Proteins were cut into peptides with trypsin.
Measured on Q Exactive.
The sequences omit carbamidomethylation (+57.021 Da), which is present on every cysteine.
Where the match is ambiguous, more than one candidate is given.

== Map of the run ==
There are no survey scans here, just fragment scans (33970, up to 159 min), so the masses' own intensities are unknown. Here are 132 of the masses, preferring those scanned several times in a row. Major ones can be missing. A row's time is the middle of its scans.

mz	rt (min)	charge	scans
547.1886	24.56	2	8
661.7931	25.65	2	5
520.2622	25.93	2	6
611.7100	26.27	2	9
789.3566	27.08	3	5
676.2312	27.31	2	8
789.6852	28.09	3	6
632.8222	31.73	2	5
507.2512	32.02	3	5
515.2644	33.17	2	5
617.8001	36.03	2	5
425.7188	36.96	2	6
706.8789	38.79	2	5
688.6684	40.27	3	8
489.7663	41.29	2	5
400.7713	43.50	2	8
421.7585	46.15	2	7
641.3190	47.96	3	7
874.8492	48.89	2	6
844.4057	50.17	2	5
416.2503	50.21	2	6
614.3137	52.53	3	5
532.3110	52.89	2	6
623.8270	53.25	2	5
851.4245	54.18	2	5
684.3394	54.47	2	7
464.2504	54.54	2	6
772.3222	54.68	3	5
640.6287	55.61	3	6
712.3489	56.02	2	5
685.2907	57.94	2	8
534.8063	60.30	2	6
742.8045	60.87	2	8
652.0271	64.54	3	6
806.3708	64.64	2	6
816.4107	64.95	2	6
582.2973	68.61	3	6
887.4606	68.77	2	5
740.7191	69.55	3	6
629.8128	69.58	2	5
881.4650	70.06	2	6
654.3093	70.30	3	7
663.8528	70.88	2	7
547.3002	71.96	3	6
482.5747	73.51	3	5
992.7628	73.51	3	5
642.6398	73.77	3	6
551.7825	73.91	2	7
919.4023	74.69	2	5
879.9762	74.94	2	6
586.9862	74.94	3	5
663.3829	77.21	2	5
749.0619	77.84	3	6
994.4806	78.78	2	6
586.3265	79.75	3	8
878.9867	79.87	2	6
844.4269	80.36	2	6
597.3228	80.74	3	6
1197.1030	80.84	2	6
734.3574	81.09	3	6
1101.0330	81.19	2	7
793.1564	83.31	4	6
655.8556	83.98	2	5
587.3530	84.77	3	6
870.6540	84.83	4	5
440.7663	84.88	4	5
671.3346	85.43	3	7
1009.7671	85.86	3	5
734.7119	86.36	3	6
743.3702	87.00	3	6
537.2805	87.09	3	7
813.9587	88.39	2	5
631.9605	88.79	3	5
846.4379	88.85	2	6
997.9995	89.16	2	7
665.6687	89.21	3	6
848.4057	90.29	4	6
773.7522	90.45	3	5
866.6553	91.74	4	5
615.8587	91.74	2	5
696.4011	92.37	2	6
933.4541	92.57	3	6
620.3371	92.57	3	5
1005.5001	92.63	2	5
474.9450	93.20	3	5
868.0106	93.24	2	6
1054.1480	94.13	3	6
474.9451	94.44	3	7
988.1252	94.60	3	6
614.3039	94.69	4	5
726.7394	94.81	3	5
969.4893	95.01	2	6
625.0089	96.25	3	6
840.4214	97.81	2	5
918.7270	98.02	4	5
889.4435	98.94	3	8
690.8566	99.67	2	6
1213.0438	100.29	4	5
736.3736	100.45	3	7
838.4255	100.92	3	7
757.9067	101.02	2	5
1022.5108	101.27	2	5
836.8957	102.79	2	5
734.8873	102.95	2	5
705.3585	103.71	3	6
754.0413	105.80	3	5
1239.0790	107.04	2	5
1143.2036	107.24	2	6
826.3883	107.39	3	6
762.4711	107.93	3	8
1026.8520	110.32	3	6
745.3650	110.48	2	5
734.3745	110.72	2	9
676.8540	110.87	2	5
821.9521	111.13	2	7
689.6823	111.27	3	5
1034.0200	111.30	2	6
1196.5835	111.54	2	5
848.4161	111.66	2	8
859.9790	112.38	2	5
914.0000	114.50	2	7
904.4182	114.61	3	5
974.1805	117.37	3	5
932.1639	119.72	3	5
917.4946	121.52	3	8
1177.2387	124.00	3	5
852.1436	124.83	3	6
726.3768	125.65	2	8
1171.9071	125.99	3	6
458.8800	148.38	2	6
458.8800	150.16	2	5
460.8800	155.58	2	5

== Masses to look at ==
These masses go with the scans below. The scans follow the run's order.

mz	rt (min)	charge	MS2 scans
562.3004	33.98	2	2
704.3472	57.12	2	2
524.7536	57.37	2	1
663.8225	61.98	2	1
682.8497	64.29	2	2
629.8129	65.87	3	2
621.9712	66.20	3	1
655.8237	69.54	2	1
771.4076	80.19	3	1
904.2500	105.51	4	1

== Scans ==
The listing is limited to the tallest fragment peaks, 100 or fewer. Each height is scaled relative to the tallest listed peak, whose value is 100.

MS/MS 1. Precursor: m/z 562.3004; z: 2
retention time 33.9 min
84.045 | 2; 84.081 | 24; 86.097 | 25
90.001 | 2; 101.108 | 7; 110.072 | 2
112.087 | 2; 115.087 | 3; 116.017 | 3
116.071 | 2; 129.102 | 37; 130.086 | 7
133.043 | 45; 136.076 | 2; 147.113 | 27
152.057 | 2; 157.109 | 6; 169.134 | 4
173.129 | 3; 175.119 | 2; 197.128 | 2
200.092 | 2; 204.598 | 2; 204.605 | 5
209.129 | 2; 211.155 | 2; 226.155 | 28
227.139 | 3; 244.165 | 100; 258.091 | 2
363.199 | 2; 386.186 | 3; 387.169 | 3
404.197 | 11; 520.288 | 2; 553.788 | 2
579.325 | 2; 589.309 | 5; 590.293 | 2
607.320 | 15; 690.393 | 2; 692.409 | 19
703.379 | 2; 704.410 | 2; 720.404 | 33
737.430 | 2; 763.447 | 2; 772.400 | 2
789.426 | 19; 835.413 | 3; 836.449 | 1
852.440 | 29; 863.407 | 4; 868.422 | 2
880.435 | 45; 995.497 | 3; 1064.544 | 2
Fragment annotation: imm. K-NH3 = 84.081, imm. L/I = 86.097, imm. K = 101.108, imm. R-NH3 = 112.087, y1-H2O = 129.102, y1-NH3 = 130.086, imm. C(cam) = 133.043, imm. Y = 136.076, y1 = 147.113, y2-H2O = 226.155, y2-NH3 = 227.139, y2 = 244.165, internal-CP = 258.091, y3-H2O = 386.186, y3-NH3 = 387.169, y3 = 404.197, b4 = 520.288, prec-NH3++ = 553.788, a5 = 579.325, b5-H2O = 589.309, b5-NH3 = 590.293, b5 = 607.320, a6 = 692.409, b6-NH3 = 703.379, b6 = 720.404, a7 = 852.440, b7-NH3 = 863.407, y7 = 868.422, b7 = 880.435
What it could be: {"RVYTSLCPK": "99%"}

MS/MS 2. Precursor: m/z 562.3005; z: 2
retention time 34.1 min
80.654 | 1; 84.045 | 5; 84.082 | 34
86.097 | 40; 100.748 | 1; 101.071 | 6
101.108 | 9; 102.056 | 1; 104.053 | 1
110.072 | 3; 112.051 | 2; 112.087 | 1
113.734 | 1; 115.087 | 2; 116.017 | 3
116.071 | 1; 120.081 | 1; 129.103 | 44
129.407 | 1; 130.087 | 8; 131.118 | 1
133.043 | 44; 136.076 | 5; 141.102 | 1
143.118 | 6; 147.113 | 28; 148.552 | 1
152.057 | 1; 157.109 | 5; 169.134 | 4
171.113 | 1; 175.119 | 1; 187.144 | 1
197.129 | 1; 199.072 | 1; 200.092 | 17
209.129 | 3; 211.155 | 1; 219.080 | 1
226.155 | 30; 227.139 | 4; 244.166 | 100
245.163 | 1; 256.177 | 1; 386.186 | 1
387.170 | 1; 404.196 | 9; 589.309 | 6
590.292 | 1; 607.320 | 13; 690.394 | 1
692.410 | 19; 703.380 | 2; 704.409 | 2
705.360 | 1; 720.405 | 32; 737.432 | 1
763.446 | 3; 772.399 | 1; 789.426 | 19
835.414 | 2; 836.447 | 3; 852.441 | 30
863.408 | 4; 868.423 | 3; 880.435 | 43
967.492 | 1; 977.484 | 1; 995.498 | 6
The same precursor as scan 1 and at about the same time. Shared peaks include that scan's b5, b6, b7, y1, y2, y3 and y7.
Fragment annotation: imm. K-NH3 = 84.082, imm. L/I = 86.097, imm. K = 101.108, imm. R-NH3 = 112.087, y1-H2O = 129.103, y1-NH3 = 130.087, imm. C(cam) = 133.043, imm. Y = 136.076, y1 = 147.113, y2-H2O = 226.155, y2-NH3 = 227.139, y2 = 244.166, b2 = 256.177, y3-H2O = 386.186, y3-NH3 = 387.170, y3 = 404.196, b5-H2O = 589.309, b5-NH3 = 590.292, b5 = 607.320, a6 = 692.410, b6-NH3 = 703.380, y6 = 705.360, b6 = 720.405, a7 = 852.441, b7-NH3 = 863.408, y7 = 868.423, b7 = 880.435, y8 = 967.492, b8 = 977.484
What it could be: {"RVYTSLCPK": "99%"}

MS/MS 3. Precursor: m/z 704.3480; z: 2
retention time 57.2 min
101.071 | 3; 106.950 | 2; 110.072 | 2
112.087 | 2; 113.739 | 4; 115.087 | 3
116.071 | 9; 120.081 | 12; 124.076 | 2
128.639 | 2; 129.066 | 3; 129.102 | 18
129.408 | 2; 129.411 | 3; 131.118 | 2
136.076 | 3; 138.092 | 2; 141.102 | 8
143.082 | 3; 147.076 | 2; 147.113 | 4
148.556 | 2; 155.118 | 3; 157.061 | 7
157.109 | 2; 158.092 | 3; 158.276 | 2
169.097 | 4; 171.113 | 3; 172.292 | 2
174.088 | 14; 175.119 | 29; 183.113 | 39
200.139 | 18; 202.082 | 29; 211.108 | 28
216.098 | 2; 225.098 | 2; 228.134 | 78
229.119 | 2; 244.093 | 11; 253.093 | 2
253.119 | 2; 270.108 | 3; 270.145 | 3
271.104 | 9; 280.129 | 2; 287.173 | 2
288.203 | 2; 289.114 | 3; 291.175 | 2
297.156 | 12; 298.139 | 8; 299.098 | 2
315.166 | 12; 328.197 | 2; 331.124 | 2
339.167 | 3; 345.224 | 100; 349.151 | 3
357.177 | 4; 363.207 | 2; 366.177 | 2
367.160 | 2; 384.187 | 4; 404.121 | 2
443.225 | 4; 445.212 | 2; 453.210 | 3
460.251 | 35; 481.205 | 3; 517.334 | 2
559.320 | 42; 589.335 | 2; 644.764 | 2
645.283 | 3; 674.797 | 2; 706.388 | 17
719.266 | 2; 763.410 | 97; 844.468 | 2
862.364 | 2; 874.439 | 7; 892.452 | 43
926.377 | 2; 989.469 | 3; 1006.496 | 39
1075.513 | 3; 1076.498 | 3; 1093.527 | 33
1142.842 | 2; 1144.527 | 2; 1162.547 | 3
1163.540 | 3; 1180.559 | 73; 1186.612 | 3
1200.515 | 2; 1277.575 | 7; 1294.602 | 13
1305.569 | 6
Fragment annotation: imm. R-NH3 = 112.087, imm. F = 120.081, y1-H2O = 157.109, y1-NH3 = 158.092, internal-GL = 171.113, internal-NS-CO = 174.088, y1 = 175.119, a2 = 200.139, internal-NS = 202.082, b2-NH3 = 211.108, internal-NE-CO = 216.098, b2 = 228.134, internal-NE = 244.093, internal-NSS-H2O = 271.104, a3 = 287.173, y2 = 288.203, internal-NSS = 289.114, b3-H2O = 297.156, b3-NH3 = 298.139, b3 = 315.166, y3-NH3 = 328.197, internal-SNE = 331.124, y3 = 345.224, b4-H2O = 384.187, y4-NH3 = 443.225, y4 = 460.251, y5 = 559.320, b6 = 645.283, y6 = 706.388, y7 = 763.410, y8-H2O = 874.439, y8 = 892.452, y9-NH3 = 989.469, y9 = 1006.496, y10-H2O = 1075.513, y10-NH3 = 1076.498, y10 = 1093.527, y11-H2O = 1162.547, y11-NH3 = 1163.540, y11 = 1180.559, y12-NH3 = 1277.575, y12 = 1294.602
What it could be: {"INSSNEGFVDGLR": "99%"}

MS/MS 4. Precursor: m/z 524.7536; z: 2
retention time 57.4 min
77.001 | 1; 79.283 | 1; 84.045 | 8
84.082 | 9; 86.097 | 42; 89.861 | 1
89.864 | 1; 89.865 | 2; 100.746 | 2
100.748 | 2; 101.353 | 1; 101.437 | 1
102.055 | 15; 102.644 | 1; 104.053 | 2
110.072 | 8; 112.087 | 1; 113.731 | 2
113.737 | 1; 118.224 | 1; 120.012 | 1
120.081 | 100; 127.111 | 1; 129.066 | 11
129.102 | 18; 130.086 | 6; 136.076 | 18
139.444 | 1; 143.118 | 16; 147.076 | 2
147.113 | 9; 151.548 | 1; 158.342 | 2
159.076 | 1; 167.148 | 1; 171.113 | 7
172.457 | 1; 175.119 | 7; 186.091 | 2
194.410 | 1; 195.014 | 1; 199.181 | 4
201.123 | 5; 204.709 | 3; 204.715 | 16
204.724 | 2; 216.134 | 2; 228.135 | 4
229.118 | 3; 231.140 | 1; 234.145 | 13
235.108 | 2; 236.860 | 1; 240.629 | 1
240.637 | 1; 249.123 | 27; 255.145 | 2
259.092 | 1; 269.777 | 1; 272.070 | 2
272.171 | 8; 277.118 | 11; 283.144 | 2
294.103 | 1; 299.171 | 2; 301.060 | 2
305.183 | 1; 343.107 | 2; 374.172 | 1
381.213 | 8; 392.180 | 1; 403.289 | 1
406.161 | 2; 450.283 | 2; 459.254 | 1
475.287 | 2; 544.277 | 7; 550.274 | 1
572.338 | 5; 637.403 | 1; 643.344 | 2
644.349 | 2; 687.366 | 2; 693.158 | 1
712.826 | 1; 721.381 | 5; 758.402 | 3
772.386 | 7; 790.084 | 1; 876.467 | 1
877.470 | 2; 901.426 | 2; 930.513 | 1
Fragment annotation: imm. E-H2O = 84.045, imm. K-NH3 = 84.082, imm. E = 102.055, imm. F = 120.081, y1-H2O = 129.102, y1-NH3 = 130.086, imm. Y = 136.076, y1 = 147.113, internal-EV-CO = 201.123, y2-H2O = 216.134, internal-EV = 229.118, y2 = 234.145, internal-FS = 235.108, a2 = 249.123, internal-EE = 259.092, b2 = 277.118, internal-EVY-H2O = 374.172, y3 = 381.213, internal-EVY = 392.180, b3 = 406.161, y4 = 544.277, y5 = 643.344, y6 = 772.386, y7 = 901.426
What it could be: {"FEEVYFSK": "99%"}

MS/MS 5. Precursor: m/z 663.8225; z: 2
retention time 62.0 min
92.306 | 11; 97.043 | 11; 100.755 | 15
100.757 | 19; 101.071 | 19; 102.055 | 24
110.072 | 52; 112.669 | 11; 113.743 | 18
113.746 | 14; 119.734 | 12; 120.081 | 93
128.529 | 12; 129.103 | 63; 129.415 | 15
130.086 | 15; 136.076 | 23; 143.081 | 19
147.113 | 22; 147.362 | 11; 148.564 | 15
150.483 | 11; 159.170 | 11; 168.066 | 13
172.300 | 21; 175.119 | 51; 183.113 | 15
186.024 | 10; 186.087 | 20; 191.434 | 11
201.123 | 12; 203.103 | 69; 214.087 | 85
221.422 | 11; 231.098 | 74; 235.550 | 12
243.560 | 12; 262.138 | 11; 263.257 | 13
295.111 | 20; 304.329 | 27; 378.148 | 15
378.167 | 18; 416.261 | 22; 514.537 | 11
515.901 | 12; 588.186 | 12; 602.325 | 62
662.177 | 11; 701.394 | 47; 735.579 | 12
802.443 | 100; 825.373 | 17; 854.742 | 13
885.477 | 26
Fragment annotation: imm. Q = 101.071, imm. E = 102.055, imm. F = 120.081, y1 = 175.119, a2 = 203.103, b2 = 231.098, b3 = 378.167, y3 = 416.261, y5 = 602.325, y6 = 701.394, y7 = 802.443, y8-CH4SO = 885.477
What it could be: {"TEFM[+15.9949]TVADQLR": "99%"}

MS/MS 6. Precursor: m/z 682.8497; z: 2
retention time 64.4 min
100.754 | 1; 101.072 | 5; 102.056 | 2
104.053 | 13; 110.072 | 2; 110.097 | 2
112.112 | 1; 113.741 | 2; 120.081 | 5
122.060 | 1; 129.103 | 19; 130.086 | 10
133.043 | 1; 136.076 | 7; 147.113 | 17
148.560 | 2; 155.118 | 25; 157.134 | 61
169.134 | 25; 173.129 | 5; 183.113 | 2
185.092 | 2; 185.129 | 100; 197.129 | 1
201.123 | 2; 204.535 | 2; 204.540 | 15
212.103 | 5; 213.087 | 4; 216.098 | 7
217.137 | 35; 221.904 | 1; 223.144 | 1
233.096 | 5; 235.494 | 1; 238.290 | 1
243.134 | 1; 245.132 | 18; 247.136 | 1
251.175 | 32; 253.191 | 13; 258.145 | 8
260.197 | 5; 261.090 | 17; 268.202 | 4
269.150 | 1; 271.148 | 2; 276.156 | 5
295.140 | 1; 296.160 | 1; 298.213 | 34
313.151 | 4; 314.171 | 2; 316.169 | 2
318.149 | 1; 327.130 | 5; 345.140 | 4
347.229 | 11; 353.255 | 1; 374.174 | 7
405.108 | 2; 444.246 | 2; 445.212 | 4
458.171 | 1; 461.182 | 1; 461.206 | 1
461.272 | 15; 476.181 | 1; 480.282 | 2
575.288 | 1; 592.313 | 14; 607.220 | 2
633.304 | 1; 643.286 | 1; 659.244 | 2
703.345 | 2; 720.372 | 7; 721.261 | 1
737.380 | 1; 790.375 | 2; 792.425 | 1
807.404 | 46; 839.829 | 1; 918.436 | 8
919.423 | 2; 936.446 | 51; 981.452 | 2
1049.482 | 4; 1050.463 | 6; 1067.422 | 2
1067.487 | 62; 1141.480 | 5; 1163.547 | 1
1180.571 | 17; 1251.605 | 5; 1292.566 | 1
Fragment annotation: imm. Q = 101.072, imm. E = 102.056, imm. M = 104.053, y1-H2O = 129.103, y1-NH3 = 130.086, y1 = 147.113, a2 = 157.134, internal-SL-CO = 173.129, internal-SL-H2O = 183.113, b2 = 185.129, internal-SL = 201.123, internal-SQ = 216.098, internal-IM-CO = 217.137, internal-ME-CO = 233.096, internal-IM = 245.132, y2 = 260.197, internal-ME = 261.090, b3 = 298.213, internal-AIM = 316.169, internal-ESQ-H2O = 327.130, internal-ESQ = 345.140, y3 = 347.229, internal-IME = 374.174, y4-NH3 = 444.246, internal-AIME = 445.212, internal-SQMN = 461.182, internal-IMES = 461.206, y4 = 461.272, internal-MESQ = 476.181, y5-NH3 = 575.288, y5 = 592.313, y6-NH3 = 703.345, y6 = 720.372, y7-NH3 = 790.375, y7 = 807.404, y8-H2O = 918.436, y8-NH3 = 919.423, y8 = 936.446, y9-H2O = 1049.482, y9-NH3 = 1050.463, y9 = 1067.487, y10-NH3 = 1163.547, y10 = 1180.571, y11 = 1251.605
What it could be: {"LAIMESQMNSLK": "99%"}

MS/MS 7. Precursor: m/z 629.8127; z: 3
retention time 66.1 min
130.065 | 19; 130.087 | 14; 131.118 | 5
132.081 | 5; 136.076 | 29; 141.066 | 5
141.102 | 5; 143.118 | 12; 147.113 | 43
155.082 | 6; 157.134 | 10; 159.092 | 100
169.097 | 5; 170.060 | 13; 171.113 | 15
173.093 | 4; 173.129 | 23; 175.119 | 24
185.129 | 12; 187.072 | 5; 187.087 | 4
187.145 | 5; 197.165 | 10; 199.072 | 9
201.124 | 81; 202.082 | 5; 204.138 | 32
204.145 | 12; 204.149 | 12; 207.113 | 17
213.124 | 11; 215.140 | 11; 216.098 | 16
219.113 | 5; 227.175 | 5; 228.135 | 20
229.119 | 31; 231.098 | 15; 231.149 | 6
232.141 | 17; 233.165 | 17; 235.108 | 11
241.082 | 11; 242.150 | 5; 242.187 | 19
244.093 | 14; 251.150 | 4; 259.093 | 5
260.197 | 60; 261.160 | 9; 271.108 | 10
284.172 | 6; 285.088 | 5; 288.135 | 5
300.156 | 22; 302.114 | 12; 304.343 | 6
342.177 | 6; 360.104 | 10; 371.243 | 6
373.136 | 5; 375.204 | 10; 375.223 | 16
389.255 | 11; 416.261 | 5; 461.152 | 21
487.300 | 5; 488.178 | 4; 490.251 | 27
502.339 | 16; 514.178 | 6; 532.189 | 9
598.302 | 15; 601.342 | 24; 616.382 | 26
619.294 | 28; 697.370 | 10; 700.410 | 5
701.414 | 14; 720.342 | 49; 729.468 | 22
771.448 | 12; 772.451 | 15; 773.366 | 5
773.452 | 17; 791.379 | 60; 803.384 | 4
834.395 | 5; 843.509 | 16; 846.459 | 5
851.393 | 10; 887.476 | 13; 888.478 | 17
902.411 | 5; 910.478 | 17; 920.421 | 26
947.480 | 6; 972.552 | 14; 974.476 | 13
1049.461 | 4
Fragment annotation: nothing assigned
What it could be: unknown

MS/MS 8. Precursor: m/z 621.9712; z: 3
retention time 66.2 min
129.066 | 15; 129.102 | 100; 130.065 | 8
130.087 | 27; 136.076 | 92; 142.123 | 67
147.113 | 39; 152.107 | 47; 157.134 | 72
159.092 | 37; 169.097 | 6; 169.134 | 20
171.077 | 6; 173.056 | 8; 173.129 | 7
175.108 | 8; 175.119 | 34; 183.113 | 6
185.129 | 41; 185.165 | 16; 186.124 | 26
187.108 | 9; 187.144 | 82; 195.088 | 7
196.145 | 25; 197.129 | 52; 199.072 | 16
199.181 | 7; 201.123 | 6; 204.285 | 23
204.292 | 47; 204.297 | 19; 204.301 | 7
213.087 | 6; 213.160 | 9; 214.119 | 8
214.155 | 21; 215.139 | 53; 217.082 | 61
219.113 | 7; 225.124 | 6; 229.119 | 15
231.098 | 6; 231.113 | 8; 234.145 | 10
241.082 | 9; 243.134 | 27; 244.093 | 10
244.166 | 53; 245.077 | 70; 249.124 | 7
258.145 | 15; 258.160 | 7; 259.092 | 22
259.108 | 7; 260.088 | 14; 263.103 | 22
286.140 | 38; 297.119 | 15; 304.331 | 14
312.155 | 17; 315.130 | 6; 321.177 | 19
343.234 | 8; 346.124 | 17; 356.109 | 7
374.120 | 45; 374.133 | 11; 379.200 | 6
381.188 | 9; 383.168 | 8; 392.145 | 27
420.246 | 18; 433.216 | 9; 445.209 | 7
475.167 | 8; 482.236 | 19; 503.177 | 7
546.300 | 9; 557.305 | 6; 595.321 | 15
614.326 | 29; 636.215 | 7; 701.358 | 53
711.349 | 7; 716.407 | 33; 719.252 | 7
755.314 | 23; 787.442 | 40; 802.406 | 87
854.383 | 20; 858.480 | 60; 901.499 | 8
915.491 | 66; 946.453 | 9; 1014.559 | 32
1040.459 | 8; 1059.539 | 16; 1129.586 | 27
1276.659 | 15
Fragment annotation: y1-H2O = 129.102, y1-NH3 = 130.087, y1 = 147.113, a2 = 187.144, b2-H2O = 197.129, b2 = 215.139, y2 = 234.145, b3-H2O = 312.155, y3 = 321.177, internal-TDE = 346.124, internal-DEE-H2O = 356.109, internal-DEE = 374.120, internal-EFD-H2O = 374.133, internal-SGHV = 381.188, internal-TSGH = 383.168, internal-EFD = 392.145, y4 = 420.246, internal-TDEE = 475.167, y5 = 557.305, y6 = 614.326, y7 = 701.358, y8 = 802.406, y9 = 915.491, y10 = 1014.559, y11 = 1129.586, y12 = 1276.659
What it could be: {"LTDEEFDVLTSGHVSSK": "99%"}
Looks chimeric with: GDLVAAGILSGNR (2+), giving b2 = 173.056, y1 = 175.119, b3 = 286.140, y4 = 433.216, y5 = 546.300, y7 = 716.407, y8 = 787.442, y9 = 858.480

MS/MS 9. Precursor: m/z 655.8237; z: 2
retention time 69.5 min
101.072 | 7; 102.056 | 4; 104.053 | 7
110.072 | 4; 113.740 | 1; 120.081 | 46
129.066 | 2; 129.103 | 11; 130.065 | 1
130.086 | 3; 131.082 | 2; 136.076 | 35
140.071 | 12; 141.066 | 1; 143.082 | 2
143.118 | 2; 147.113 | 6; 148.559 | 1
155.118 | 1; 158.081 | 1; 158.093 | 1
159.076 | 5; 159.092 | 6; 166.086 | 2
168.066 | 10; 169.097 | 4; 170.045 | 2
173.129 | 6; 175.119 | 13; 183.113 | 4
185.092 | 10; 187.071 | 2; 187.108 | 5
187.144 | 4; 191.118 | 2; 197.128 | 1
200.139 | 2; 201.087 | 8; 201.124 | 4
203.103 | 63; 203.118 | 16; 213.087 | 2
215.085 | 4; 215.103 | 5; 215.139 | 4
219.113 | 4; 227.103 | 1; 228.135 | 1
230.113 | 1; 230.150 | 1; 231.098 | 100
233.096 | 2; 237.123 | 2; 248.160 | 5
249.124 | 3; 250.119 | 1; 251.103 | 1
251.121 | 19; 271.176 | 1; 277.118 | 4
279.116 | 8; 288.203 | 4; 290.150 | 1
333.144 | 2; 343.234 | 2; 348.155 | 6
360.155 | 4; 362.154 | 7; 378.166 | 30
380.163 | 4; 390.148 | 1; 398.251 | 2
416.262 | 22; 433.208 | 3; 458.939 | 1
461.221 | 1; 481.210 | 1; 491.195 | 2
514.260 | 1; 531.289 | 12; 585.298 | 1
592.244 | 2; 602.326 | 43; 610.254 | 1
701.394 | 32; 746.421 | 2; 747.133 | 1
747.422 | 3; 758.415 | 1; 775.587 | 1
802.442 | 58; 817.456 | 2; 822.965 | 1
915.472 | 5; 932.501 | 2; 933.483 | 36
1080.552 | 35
Relative to scan 5, this peptide measures about 16.00 Da lighter. Recurring here: that scan's b2, b3, y1, y3, y5, y6 and y7.
Fragment annotation: imm. Q = 101.072, imm. E = 102.056, imm. M = 104.053, imm. F = 120.081, y1-NH3 = 158.093, internal-AD-CO = 159.076, internal-TV-CO = 173.129, y1 = 175.119, internal-TV-H2O = 183.113, internal-AD = 187.071, internal-TV = 201.124, a2 = 203.103, b2-H2O = 213.087, internal-MT-H2O = 215.085, b2 = 231.098, internal-MT = 233.096, internal-EF-CO = 249.124, internal-FM-CO = 251.121, y2-NH3 = 271.176, internal-EF = 277.118, internal-FM = 279.116, y2 = 288.203, b3-H2O = 360.155, internal-FMT-H2O = 362.154, b3 = 378.166, internal-FMT = 380.163, y3-H2O = 398.251, y3 = 416.262, b4-H2O = 491.195, y4-NH3 = 514.260, y4 = 531.289, y5-NH3 = 585.298, b5-H2O = 592.244, y5 = 602.326, b5 = 610.254, y6 = 701.394, y7 = 802.442, y8-H2O = 915.472, y8 = 933.483, y9 = 1080.552
What it could be: {"TEFMTVADQLR": "99%"}

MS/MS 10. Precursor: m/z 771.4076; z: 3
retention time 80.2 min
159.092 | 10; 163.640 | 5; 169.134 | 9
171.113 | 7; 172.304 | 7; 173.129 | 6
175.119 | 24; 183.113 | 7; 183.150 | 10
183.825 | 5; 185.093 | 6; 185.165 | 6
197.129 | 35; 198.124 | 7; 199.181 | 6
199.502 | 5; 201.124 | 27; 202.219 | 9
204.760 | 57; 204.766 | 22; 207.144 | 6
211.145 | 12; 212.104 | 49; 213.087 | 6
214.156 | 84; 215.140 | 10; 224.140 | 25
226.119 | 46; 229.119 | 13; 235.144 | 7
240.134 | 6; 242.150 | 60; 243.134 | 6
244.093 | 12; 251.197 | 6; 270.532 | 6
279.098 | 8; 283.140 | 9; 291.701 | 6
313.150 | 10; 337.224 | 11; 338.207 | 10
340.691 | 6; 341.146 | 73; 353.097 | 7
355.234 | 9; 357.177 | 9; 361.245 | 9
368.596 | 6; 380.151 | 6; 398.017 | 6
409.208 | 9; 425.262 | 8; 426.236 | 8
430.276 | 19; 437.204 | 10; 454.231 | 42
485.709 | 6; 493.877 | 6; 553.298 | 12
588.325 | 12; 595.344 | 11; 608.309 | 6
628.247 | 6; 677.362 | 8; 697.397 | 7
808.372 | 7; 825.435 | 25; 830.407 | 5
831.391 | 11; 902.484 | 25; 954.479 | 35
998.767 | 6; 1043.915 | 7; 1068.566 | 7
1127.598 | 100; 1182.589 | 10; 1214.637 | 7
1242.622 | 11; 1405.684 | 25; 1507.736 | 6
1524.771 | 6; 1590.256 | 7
Fragment annotation: y1 = 175.119, a2 = 214.156, b2-H2O = 224.140, b2 = 242.150, internal-PQS = 313.150, b3-H2O = 337.224, b3-NH3 = 338.207, internal-PNE = 341.146, b3 = 355.234, internal-NEL = 357.177, y3 = 425.262, internal-LPNE = 454.231, internal-PNELV = 553.298, y4 = 588.325, b6-H2O = 677.362, y7 = 902.484, y9 = 1127.598, y10 = 1242.622, y11 = 1405.684
What it could be: {"QILPNELVYDPQSNLYHIR": "99%"}

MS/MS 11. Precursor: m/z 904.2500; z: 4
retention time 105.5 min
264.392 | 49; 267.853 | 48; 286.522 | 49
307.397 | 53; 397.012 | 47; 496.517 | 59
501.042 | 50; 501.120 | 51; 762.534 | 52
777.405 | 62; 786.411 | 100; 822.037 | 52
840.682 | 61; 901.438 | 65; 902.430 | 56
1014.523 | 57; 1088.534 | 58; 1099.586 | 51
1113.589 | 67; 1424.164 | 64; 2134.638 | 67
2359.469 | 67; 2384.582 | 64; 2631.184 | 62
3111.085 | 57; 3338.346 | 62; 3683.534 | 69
Fragment annotation: y8 = 786.411, y9 = 901.438, y10 = 1014.523, y11 = 1113.589
What it could be: {"VPAHIVTIATLTGHAILAMGPAYSIVLDNGPAAQTK with an M+2 precursor": "60%"}

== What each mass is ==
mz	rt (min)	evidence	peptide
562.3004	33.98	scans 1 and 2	RVYTSLCPK
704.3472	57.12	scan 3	INSSNEGFVDGLR
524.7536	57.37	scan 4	FEEVYFSK
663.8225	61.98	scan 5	TEFM[+15.9949]TVADQLR
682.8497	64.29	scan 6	LAIMESQMNSLK
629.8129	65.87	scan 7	not assigned
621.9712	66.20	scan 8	LTDEEFDVLTSGHVSSK
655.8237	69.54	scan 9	TEFMTVADQLR
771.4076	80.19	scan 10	QILPNELVYDPQSNLYHIR
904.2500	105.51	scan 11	VPAHIVTIATLTGHAILAMGPAYSIVLDNGPAAQTK with an M+2 precursor (uncertain)